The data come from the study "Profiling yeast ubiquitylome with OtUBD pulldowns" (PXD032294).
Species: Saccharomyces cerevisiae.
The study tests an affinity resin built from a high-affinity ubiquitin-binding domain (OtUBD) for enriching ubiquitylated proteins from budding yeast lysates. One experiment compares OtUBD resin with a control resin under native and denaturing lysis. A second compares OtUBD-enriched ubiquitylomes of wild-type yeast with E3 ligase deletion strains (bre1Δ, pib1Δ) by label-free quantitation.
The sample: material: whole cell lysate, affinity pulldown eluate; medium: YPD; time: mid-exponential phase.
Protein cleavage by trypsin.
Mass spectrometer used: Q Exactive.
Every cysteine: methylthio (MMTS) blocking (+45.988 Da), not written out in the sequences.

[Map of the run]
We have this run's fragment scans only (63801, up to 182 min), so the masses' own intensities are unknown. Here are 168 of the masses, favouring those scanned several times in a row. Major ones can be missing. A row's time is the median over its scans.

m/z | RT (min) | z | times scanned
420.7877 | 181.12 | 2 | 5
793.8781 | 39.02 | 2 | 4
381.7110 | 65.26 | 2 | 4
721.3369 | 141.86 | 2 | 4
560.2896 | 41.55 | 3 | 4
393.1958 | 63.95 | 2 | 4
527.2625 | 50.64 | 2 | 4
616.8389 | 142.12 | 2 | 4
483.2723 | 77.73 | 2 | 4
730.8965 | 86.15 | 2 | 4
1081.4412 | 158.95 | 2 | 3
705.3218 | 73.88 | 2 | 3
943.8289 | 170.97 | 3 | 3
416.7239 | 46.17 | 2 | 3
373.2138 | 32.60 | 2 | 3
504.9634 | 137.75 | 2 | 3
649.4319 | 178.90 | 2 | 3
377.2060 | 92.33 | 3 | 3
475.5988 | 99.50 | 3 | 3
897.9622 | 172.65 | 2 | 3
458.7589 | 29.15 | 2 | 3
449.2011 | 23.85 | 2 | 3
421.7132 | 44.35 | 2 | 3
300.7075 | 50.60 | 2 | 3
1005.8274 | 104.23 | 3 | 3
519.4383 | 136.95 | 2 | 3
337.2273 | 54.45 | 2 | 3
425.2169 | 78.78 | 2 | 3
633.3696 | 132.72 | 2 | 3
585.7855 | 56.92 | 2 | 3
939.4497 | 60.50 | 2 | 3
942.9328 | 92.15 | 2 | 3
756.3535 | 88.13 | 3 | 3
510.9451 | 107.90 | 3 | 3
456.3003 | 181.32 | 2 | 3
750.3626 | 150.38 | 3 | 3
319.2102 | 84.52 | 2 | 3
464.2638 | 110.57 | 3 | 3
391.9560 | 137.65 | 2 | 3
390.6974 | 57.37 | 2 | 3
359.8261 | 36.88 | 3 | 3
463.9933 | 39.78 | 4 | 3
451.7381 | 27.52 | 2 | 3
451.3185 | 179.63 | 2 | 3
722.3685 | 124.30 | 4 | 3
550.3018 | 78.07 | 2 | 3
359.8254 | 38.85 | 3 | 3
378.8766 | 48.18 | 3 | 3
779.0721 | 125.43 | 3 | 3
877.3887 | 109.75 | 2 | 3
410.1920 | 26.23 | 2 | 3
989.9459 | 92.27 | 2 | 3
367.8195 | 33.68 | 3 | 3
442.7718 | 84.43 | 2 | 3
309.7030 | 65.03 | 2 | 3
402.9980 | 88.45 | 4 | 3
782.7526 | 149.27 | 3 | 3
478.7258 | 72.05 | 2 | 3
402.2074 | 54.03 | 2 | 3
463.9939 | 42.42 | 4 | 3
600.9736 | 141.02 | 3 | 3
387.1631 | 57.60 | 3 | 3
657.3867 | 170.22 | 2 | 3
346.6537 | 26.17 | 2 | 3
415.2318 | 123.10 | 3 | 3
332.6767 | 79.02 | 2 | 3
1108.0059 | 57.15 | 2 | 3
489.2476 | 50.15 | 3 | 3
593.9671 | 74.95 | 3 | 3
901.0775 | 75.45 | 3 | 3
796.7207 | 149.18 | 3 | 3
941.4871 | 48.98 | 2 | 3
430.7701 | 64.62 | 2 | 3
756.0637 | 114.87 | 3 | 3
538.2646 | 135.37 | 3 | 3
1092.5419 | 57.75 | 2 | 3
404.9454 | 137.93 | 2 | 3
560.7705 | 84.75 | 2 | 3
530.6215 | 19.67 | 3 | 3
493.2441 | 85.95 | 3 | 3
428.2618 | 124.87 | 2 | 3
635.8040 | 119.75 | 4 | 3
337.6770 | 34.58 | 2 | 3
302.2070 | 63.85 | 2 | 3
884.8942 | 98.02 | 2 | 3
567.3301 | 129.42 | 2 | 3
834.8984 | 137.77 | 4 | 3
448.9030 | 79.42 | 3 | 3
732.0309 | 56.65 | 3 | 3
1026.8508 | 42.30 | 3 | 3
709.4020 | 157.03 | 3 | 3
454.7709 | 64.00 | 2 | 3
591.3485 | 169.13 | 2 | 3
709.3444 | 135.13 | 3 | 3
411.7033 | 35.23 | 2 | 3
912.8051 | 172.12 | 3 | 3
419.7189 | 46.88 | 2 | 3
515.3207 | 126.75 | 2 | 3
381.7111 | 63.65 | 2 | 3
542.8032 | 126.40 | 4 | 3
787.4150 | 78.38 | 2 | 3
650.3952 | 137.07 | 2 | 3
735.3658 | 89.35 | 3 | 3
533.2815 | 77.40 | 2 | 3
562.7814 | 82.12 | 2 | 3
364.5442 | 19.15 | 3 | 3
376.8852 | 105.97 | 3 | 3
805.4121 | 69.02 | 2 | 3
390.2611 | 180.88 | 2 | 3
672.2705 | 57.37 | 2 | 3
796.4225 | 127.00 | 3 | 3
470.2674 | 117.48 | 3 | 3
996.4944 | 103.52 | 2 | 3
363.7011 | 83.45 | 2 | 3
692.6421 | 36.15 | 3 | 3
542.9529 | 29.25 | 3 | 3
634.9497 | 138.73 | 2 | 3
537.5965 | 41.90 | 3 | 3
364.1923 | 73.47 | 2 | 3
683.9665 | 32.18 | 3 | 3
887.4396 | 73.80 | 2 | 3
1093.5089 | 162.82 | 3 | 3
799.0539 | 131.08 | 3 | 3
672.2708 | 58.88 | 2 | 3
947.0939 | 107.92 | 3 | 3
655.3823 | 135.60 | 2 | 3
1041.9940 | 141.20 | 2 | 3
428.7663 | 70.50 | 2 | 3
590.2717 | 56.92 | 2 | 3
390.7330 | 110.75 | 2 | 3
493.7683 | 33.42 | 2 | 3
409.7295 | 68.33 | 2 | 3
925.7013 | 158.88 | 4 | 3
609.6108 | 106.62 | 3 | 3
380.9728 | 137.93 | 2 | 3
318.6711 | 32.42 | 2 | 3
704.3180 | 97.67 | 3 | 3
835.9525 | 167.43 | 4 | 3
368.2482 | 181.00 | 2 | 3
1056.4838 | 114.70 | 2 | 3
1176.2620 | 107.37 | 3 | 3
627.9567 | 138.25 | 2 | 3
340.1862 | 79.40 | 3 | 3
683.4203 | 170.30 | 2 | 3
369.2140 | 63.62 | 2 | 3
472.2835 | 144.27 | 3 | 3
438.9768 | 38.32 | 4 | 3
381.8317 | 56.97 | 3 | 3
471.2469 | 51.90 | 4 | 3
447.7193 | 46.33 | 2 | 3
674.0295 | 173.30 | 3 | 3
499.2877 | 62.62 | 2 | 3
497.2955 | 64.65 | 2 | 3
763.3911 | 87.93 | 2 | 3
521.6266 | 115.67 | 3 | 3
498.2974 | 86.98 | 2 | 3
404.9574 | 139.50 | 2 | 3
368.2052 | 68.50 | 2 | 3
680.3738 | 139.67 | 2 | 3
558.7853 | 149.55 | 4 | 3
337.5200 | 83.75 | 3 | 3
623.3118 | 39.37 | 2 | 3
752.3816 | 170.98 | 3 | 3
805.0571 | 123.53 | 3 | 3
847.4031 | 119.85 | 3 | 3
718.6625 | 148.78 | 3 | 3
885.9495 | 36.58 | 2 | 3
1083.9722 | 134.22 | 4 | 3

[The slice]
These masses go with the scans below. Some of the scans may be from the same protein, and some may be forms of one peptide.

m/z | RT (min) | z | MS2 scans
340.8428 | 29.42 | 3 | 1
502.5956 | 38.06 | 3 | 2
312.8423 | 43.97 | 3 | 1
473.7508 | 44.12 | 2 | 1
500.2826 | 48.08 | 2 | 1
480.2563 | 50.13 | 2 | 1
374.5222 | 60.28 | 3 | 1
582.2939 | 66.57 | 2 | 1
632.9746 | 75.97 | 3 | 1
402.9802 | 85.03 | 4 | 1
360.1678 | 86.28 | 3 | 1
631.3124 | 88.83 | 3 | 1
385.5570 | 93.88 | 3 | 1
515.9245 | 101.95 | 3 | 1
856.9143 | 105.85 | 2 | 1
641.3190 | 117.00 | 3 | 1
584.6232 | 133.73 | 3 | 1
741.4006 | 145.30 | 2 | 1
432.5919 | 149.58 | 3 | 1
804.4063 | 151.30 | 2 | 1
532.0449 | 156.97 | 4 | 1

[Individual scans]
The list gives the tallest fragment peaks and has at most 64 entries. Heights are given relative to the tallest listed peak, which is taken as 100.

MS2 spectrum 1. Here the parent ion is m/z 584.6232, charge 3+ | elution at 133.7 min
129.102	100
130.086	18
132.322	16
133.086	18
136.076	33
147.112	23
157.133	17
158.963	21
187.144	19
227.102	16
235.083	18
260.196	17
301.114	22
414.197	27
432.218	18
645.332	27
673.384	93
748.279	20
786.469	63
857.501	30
Labelled peaks: y1-H2O = 129.102; y6 = 673.384; y7 = 786.469; y8 = 857.501; int AIDN = 414.197; y1 = 147.112; b5-H2O^2 = 301.114; y3^2 = 187.144; y1-NH3 = 130.086; y2 = 260.196
Best candidate: EMKDDFEAIDNAILK (confidence 90%)

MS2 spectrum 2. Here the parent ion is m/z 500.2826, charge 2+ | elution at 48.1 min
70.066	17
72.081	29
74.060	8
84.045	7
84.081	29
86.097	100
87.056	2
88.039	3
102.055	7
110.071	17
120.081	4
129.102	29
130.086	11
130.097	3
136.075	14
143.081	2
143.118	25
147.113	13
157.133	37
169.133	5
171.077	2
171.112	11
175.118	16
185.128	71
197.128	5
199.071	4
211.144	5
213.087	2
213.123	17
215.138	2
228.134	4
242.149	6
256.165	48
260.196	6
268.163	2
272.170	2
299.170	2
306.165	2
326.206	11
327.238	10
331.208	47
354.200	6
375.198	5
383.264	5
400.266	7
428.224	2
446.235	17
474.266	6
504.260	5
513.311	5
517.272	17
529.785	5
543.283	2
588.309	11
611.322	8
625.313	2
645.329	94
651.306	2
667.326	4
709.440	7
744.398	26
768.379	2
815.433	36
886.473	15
Labelled peaks: no ion series assigned
Best candidate: no peptide assigned

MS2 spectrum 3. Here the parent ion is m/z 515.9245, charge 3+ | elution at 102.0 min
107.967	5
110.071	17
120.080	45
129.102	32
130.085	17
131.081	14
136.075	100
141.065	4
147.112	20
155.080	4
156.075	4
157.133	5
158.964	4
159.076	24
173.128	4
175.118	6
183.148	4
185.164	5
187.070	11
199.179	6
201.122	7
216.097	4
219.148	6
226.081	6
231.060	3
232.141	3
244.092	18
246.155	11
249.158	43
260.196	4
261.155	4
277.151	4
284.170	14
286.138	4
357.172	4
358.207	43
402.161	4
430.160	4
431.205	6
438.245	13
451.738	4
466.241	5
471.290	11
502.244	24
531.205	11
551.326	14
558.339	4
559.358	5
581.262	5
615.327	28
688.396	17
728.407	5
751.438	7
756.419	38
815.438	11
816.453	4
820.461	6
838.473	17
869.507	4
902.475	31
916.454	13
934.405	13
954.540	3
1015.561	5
Labelled peaks: y1-H2O = 129.102; y8 = 902.475; y5 = 615.327; b2 = 159.076; y4 = 502.244; y1 = 147.112; y1-NH3 = 130.085; y8-CH4SO = 838.473; immonium H = 110.071; a2 = 131.081; y5-CH4SO = 551.326; y2 = 284.170; y4-CH4SO = 438.245; y7 = 815.438; b5 = 531.205; y3 = 431.205; y6 = 728.407; y9 = 1015.561; b2-H2O = 141.065; b4 = 402.161; y8^2 = 451.738
Best candidate: TGENEISSLLAM[Oxidation]HK (confidence 99%)
Likely co-fragmented peptide: YLDGILPNK (2+), giving y2 = 261.155; y3 = 358.207; y4 = 471.290; y7 = 756.419; y8 = 869.507

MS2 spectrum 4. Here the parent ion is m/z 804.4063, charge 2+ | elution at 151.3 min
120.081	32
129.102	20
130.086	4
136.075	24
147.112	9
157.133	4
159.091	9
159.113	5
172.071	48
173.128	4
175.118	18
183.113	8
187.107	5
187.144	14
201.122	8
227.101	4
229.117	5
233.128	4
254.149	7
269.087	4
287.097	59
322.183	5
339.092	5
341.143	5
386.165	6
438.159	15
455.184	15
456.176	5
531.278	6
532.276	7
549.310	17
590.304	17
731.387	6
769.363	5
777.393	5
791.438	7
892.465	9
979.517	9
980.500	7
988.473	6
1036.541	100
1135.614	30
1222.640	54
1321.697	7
Labelled peaks: y9 = 1036.541; b3 = 287.097; y11 = 1222.640; b2 = 172.071; immonium F = 120.081; y10 = 1135.614; y1 = 175.118; y4 = 549.310; b5-H2O = 455.184; y8 = 979.517; y12 = 1321.697; y6 = 791.438; b4 = 386.165; y2 = 322.183; int VS-CO = 159.113; int VS = 187.107; b5-NH3 = 456.176; b3-H2O = 269.087
Best candidate: NGDVSVGSTLENIFR (confidence 99%)

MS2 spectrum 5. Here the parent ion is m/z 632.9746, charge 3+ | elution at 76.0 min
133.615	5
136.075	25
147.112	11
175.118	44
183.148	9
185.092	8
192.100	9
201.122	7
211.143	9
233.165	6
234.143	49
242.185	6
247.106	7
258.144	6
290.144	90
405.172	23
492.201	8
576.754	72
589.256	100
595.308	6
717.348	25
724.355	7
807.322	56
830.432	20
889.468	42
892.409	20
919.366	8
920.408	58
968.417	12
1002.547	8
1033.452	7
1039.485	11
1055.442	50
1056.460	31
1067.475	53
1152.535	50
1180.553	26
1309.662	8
Labelled peaks: y5 = 589.256; y2 = 290.144; b7 = 920.408; b6 = 807.322; b8 = 1067.475; y1 = 175.118; b9 = 1180.553; immonium Y = 136.075; y6 = 717.348; y3 = 405.172; a7 = 892.409; y7 = 830.432; a8 = 1039.485; y4 = 492.201; int PS = 185.092; int IK = 242.185
Best candidate: YRDEENIFIKPSN[Deamidated]DR (confidence 99%)

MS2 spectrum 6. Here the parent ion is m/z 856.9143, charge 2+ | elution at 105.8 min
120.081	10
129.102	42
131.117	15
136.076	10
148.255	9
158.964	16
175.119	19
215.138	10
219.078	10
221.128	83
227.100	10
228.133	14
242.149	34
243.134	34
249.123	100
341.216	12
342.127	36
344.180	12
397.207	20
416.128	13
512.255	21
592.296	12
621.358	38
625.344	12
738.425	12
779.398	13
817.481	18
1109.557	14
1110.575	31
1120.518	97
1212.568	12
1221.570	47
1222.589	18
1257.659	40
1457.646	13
Labelled peaks: b2 = 249.123; y11 = 1120.518; a2 = 221.128; y12 = 1221.570; y1-H2O = 129.102; int PED = 342.127; y8 = 779.398; b5 = 592.296; int IET = 344.180; immonium F = 120.081
Best candidate: TFIETPEDNGGGFISK with an M+1 precursor (confidence 90%)

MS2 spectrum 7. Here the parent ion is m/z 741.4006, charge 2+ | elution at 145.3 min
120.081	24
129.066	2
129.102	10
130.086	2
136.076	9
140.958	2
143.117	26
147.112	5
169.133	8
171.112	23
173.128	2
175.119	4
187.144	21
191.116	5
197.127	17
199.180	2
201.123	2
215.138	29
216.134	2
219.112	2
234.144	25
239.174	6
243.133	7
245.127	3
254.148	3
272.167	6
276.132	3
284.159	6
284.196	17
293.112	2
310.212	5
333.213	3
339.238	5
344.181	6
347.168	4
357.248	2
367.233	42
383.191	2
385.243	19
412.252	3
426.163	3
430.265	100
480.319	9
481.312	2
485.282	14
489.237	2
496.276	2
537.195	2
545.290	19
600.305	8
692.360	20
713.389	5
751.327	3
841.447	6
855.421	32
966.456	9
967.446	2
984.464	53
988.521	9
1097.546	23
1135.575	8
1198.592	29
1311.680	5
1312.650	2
Labelled peaks: y4 = 430.265; y8 = 984.464; b4-H2O = 367.233; y7 = 855.421; int IT = 215.138; y10 = 1198.592; a2 = 143.117; y2 = 234.144; immonium F = 120.081; b2 = 171.112; y9 = 1097.546; int IT-CO = 187.144; y6 = 692.360; y5 = 545.290; b4 = 385.243; b3 = 284.196; int PV = 197.127; y1-H2O = 129.102; immonium Y = 136.076; y8-H2O = 966.456; b5-H2O = 480.319; int PV-CO = 169.133; int IE = 243.133; int PVS = 284.159; int TIE = 344.181; y1 = 147.112; y11 = 1311.680; int YFD = 426.163; y4-H2O = 412.252; y3 = 333.213; y8-NH3 = 967.446; y2-H2O = 216.134; y1-NH3 = 130.086; a4 = 357.248; int EY = 293.112
Best candidate: GIITIEYFDPVSK (confidence 99%)

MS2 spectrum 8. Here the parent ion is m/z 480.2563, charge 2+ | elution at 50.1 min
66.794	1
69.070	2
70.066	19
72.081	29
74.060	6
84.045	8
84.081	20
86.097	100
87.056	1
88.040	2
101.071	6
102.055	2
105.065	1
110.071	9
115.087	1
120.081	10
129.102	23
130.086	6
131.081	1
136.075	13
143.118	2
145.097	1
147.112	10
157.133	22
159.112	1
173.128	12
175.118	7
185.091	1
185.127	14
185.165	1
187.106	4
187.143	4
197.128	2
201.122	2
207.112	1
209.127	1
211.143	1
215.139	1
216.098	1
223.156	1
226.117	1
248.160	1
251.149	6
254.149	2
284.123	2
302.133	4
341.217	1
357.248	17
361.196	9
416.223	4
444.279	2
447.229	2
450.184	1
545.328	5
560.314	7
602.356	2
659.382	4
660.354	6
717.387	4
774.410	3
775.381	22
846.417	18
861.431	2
Labelled peaks: immonium L/I = 86.097; y1-H2O = 129.102; a2 = 157.133; y7 = 775.381; immonium K-NH3 = 84.081; immonium P = 70.066; y8 = 846.417; y3 = 357.248; b2 = 185.127; y1 = 147.112; immonium T = 74.060; y6 = 660.354; y1-NH3 = 130.086; y5 = 545.328; immonium D = 88.040; y4 = 444.279; int PL = 211.143; int SP = 185.091
Best candidate: IADDTSPLK (confidence 99%)
Likely co-fragmented peptide: VSDVLNASR (2+), giving y1 = 175.118; b2 = 187.106; b3 = 302.133; y4 = 447.229; y5 = 560.314; y6 = 659.382; y7 = 774.410

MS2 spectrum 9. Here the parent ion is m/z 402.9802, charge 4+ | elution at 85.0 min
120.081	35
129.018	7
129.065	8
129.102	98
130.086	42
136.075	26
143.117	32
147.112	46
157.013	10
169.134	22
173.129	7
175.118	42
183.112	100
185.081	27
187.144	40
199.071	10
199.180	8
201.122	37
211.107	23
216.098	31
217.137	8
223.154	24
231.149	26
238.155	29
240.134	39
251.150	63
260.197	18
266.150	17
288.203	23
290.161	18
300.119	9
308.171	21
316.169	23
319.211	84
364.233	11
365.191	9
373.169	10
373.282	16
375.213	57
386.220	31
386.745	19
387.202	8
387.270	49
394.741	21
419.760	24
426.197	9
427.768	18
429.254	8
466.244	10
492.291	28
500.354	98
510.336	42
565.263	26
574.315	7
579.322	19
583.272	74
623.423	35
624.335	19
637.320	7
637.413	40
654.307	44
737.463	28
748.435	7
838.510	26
Labelled peaks: y1-H2O = 129.102; b5-H2O = 583.272; y1 = 147.112; b6-H2O = 654.307; y1-NH3 = 130.086; y4 = 510.336; y3^2 = 187.144; a2 = 201.122; y5 = 623.423; y6 = 737.463; y7 = 838.510; y7^2 = 419.760; b2-H2O = 211.107; y2 = 260.197; y3 = 373.282; int IHL = 364.233; int EKD = 373.169; int NIH = 365.191
Best candidate: EVEKDAVTNIHLLK (confidence 99%)

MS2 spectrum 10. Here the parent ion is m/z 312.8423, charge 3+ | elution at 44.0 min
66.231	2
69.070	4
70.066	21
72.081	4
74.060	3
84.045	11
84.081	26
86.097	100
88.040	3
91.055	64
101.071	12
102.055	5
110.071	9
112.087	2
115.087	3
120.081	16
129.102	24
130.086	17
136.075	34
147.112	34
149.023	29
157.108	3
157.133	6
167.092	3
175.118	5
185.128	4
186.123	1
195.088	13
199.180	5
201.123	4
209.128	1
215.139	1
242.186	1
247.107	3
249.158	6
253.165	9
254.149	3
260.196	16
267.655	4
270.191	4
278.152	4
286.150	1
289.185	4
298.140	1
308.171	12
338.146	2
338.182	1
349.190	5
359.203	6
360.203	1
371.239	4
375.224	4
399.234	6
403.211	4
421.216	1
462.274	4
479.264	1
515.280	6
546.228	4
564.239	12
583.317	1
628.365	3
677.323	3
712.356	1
Labelled peaks: immonium L/I = 86.097; immonium Y = 136.075; y1 = 147.112; immonium K-NH3 = 84.081; y1-H2O = 129.102; y1-NH3 = 130.086; y2 = 260.196; int REYD = 564.239; immonium E-H2O = 84.045; b2-NH3 = 253.165; b3 = 399.234; immonium E = 102.055; b2 = 270.191; y3 = 375.224; a3 = 371.239; y6-H2O^2 = 403.211; immonium D = 88.040; y1^2 = 74.060; b5 = 677.323; immonium R-NH3 = 112.087; y2-H2O = 242.186
Best candidate: LREYDIK (confidence 98%)

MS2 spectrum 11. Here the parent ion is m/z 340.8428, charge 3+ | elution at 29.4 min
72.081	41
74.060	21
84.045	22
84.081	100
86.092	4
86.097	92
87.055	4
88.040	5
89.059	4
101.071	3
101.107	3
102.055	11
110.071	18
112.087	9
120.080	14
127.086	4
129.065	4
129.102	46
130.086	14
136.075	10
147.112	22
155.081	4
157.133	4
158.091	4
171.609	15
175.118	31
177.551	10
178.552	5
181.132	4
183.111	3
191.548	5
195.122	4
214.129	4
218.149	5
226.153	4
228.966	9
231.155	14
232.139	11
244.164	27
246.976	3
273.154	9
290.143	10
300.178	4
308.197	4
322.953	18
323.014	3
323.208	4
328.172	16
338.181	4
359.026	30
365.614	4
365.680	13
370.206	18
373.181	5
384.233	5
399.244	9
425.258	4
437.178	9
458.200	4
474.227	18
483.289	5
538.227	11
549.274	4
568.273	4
Labelled peaks: immonium K-NH3 = 84.081; immonium L/I = 86.097; y1 = 175.118; immonium T = 74.060; y4-CH4SO = 474.227; b4 = 370.206; y6-H2O^2 = 365.680; y4 = 538.227; y2 = 290.143; immonium R-NH3 = 112.087; y3 = 437.178; b3 = 273.154; y3-CH4SO = 373.181; immonium D = 88.040; b5 = 483.289; y1-NH3 = 158.091; a1 = 101.107
Best candidate: KGSPLTM[Oxidation]DR (confidence 99%)

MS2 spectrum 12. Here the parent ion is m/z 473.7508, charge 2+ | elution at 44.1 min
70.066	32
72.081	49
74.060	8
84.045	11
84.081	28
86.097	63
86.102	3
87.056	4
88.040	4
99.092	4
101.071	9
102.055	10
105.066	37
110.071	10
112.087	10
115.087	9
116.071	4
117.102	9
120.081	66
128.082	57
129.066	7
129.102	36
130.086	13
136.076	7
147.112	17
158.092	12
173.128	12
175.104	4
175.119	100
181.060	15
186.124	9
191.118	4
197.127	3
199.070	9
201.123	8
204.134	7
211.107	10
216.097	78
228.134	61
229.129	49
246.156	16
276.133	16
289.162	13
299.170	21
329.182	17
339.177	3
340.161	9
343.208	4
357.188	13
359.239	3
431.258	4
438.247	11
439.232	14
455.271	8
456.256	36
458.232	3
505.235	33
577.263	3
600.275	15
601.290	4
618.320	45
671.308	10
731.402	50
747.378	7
Labelled peaks: y1 = 175.119; b2 = 216.097; immonium L/I = 86.097; y6 = 731.402; y5 = 618.320; y4 = 505.235; b3 = 329.182; y2 = 289.162; y1-NH3 = 158.092; immonium E-H2O = 84.045; immonium R-NH3 = 112.087; immonium E = 102.055; immonium Q = 101.071; b2-NH3 = 199.070; y5-NH3 = 601.290; immonium N = 87.056
Best candidate: SQLLSENR (confidence 99%)

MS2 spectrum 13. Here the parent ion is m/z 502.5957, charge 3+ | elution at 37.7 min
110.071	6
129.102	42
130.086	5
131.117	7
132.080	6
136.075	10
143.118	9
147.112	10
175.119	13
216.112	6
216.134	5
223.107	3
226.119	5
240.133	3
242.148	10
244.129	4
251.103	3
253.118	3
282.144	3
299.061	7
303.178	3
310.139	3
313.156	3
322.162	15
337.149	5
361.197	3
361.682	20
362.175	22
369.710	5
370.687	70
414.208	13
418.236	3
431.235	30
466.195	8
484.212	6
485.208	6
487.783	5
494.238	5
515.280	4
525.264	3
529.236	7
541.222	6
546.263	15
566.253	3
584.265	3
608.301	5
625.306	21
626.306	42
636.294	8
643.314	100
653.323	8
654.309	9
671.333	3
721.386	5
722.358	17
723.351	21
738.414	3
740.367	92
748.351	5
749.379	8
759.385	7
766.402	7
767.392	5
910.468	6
Labelled peaks: no ion series assigned
Best candidate: no reliable match

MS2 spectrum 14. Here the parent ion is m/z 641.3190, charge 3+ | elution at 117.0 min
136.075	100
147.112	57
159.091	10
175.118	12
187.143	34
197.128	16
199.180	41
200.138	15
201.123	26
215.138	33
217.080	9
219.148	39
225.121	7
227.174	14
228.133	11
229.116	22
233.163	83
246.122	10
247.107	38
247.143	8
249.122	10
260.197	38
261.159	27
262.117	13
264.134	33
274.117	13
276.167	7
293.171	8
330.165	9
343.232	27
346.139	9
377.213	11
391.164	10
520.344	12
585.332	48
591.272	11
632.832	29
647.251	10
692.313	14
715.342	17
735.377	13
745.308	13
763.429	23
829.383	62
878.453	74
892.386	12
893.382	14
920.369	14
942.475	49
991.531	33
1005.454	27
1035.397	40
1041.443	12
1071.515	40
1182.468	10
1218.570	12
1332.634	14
Labelled peaks: a2 = 233.163; y7 = 829.383; y8 = 942.475; y9 = 1071.515; b2 = 261.159; y6 = 715.342; y11 = 1332.634; y1 = 175.118; y10 = 1218.570; y3 = 377.213; int TDL = 330.165; y2 = 276.167
Best candidate: IFTDLNFEINSNHTTR (confidence 99%)

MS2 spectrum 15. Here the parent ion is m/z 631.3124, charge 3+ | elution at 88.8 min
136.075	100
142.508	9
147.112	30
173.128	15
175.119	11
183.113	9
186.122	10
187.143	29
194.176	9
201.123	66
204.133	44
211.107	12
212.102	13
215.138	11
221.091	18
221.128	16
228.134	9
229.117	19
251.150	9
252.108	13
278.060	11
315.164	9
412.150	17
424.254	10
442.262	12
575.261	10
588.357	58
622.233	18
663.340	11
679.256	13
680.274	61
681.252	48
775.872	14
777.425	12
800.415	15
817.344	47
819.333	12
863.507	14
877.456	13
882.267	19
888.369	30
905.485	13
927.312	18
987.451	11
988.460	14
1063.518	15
Labelled peaks: a2 = 201.123; y6 = 680.274; y7 = 817.344; y2 = 204.133; y1 = 147.112; y8 = 888.369; b2 = 229.117; y14^2 = 775.872; b8 = 905.485; b7 = 777.425; b2-H2O = 211.107; y9 = 987.451; y2-H2O = 186.122; y3-NH3 = 315.164
Best candidate: EVIHNLAQVAHCQAQGK (confidence 99%)

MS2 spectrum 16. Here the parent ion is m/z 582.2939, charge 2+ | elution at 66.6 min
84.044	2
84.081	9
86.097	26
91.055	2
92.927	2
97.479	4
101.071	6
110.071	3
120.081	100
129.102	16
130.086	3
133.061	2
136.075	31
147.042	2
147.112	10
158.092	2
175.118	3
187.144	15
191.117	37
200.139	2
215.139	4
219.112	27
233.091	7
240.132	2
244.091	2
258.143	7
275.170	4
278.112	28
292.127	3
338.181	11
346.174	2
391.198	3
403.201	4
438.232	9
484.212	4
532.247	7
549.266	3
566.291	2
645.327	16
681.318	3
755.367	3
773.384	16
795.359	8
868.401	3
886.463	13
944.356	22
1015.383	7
Labelled peaks: immonium Y = 136.075; b2 = 278.112; immonium L/I = 86.097; y5 = 645.327; y6 = 773.384; y7 = 886.463; y4 = 532.247; immonium Q = 101.071; y3 = 403.201; b3 = 391.198; y1 = 175.118; y6-H2O = 755.367; y1-NH3 = 158.092; immonium E-H2O = 84.044
Best candidate: YNIQLENNR (confidence 99%)
Likely co-fragmented peptide: FACNDQYQK (2+), giving y1 = 147.112; b2 = 219.112; y2 = 275.170; y3 = 438.232; y4 = 566.291; y5 = 681.318; y6 = 795.359; y7 = 944.356

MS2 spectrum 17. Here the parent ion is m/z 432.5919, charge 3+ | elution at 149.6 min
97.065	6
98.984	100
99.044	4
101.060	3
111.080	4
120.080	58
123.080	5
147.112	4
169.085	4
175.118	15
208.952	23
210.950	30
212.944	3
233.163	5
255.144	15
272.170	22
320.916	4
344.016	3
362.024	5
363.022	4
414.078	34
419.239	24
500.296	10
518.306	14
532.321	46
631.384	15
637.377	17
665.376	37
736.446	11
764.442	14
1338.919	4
Labelled peaks: immonium F = 120.080; y4 = 532.321; b5 = 665.376; y3 = 419.239; y2 = 272.170; a5 = 637.377; y1 = 175.118; y2-NH3 = 255.144; y5 = 631.384; b4 = 518.306; b6 = 764.442; a6 = 736.446; b4-H2O = 500.296
Best candidate: RFITFVLFPR (confidence 99%)

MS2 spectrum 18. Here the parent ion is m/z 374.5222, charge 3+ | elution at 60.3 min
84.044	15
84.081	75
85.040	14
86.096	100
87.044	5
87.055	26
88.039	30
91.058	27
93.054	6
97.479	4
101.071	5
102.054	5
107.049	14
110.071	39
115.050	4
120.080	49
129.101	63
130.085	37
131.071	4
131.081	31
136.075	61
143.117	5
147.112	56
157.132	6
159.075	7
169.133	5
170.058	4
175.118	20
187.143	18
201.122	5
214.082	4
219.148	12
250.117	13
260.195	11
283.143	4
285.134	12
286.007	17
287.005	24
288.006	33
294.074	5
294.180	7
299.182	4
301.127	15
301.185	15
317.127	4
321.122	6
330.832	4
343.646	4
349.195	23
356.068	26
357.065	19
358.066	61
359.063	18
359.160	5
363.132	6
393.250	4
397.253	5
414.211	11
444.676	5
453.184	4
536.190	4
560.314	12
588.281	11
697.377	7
Labelled peaks: immonium L/I = 86.096; immonium K-NH3 = 84.081; y1-H2O = 129.101; immonium Y = 136.075; y1 = 147.112; immonium F = 120.080; immonium H = 110.071; y1-NH3 = 130.085; a1 = 87.055; a2 = 250.117; y4 = 560.314; y2 = 260.195; y6-NH3^2 = 414.211; y5 = 697.377; y3 = 397.253
Best candidate: NYFHYHIK (confidence 99%)

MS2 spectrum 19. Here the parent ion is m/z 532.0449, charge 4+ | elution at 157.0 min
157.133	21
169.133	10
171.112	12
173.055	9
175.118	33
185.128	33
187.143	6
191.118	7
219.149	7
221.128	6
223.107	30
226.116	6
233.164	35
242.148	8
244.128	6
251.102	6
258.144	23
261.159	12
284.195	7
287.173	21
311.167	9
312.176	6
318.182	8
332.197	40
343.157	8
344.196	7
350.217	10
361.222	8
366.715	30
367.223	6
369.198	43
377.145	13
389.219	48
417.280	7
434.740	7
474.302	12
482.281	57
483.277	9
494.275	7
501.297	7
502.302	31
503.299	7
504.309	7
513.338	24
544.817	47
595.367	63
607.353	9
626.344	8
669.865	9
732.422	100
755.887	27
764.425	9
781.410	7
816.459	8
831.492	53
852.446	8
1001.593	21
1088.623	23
Labelled peaks: y6 = 732.422; y5 = 595.367; y4 = 482.281; y7 = 831.492; int AFIG = 389.219; y10^2 = 544.817; y3 = 369.198; b3 = 332.197; int FI-CO = 233.164; y1 = 175.118; b2 = 185.128; b5 = 502.302; int SY-CO = 223.107; y6^2 = 366.715; y14^2 = 755.887; int SGI = 258.144; y10 = 1088.623; a2 = 157.133; y9 = 1001.593; a5 = 474.302; int FI = 261.159; int IG = 171.112; int IVH = 350.217; y12^2 = 669.865; int GD = 173.055; int FIG = 318.182; int GIGD = 343.157; y11^2 = 626.344; int IGI = 284.195; y9^2 = 501.297; y2 = 312.176; int SY = 251.102
Best candidate: IAFIGIGDSYSGIVHLLGHR (confidence 99%)

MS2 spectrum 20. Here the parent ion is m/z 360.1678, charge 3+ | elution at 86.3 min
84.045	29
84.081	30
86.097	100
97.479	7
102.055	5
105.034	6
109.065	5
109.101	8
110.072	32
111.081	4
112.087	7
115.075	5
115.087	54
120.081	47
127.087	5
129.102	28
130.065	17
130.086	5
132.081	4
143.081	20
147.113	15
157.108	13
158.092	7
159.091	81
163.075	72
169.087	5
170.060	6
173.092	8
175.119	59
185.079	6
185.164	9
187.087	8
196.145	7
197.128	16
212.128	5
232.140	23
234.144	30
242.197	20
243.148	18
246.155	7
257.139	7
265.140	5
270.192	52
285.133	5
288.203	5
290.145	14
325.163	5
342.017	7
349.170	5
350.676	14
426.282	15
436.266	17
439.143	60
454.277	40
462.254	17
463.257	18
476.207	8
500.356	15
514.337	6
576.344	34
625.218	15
Labelled peaks: immonium L/I = 86.097; immonium W = 159.091; y3 = 439.143; y1 = 175.119; b2 = 270.192; b4 = 454.277; a2 = 242.197; b4-H2O = 436.266; y4 = 625.218; a4 = 426.282; y2 = 290.145; y1-H2O = 157.108; y1-NH3 = 158.092; immonium R-NH3 = 112.087; b2-NH3^2 = 127.087
Best candidate: RIPSWCDR (confidence 99%)

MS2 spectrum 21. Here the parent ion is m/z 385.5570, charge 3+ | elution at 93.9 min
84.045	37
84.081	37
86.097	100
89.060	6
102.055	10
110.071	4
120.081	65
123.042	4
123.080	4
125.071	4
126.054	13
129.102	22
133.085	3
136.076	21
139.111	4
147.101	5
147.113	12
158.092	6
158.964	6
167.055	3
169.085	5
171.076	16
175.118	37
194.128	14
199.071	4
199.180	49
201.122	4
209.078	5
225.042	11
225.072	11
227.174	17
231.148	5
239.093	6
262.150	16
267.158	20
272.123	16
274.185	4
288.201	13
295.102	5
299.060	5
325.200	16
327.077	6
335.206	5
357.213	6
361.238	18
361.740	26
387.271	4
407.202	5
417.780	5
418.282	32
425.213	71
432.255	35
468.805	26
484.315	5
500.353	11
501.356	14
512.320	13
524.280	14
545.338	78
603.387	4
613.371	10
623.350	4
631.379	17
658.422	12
Labelled peaks: immonium L/I = 86.097; y3 = 425.213; immonium F = 120.081; immonium K-NH3 = 84.081; y1 = 175.118; immonium E-H2O = 84.045; immonium Y = 136.076; b5 = 631.379; y2 = 262.150; y4 = 524.280; immonium E = 102.055; b5-H2O = 613.371; y1-NH3 = 158.092; b6-NH3^2 = 357.213; y3-H2O = 407.202; b4 = 484.315; a5 = 603.387
Best candidate: KLIEFVYSR (confidence 99%)

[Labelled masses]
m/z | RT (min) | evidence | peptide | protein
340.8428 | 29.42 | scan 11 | KGSPLTM[Oxidation]DR | ARC35
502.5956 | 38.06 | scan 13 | unknown | -
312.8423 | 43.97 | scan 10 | LREYDIK | SMF2
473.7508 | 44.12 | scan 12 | SQLLSENR | SRP54
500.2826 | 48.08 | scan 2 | unknown | -
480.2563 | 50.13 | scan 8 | IADDTSPLK | FMP27
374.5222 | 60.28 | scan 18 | NYFHYHIK | ARC35
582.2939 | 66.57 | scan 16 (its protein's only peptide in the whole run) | YNIQLENNR | ACF2 (rests on one peptide)
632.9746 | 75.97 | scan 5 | YRDEENIFIKPSN[Deamidated]DR | ARC35
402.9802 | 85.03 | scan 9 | EVEKDAVTNIHLLK | TPN1
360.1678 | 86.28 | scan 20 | RIPSWCDR | INP54
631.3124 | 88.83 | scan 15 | EVIHNLAQVAHCQAQGK | ERG8
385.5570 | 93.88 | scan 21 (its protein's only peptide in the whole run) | KLIEFVYSR | HPA3 (rests on one peptide)
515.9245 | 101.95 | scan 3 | TGENEISSLLAM[Oxidation]HK | CDC53
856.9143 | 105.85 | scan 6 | TFIETPEDNGGGFISK with an M+1 precursor | FMP27
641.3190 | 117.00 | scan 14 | IFTDLNFEINSNHTTR | FMP27
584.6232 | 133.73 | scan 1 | EMKDDFEAIDNAILK | FMP27
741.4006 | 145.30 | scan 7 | GIITIEYFDPVSK | CPR4
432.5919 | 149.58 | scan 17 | RFITFVLFPR | ARC35
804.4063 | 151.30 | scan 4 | NGDVSVGSTLENIFR | CPR4
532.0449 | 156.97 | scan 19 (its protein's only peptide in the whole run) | IAFIGIGDSYSGIVHLLGHR | HDA1 (rests on one peptide)

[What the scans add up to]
- Scans 1, 6, 8 and 14: 4 peptides of Protein FMP27, mitochondrial (FMP27, Q06179). These scans cover residues 97-112, 1111-1125, 1372-1387 and 2605-2613 of its 2628 residues.
- Scans 4 and 7: 2 peptides of Peptidyl-prolyl cis-trans isomerase CPR4 (CPR4, P25334). These scans cover residues 49-61 and 249-263 of its 318 residues.
- Scans 5, 11, 17 and 18: 4 peptides of Actin-related protein 2/3 complex subunit 2 (ARC35, P53731). These scans cover residues 24-32, 172-186, 252-261 and 281-288 of its 342 residues.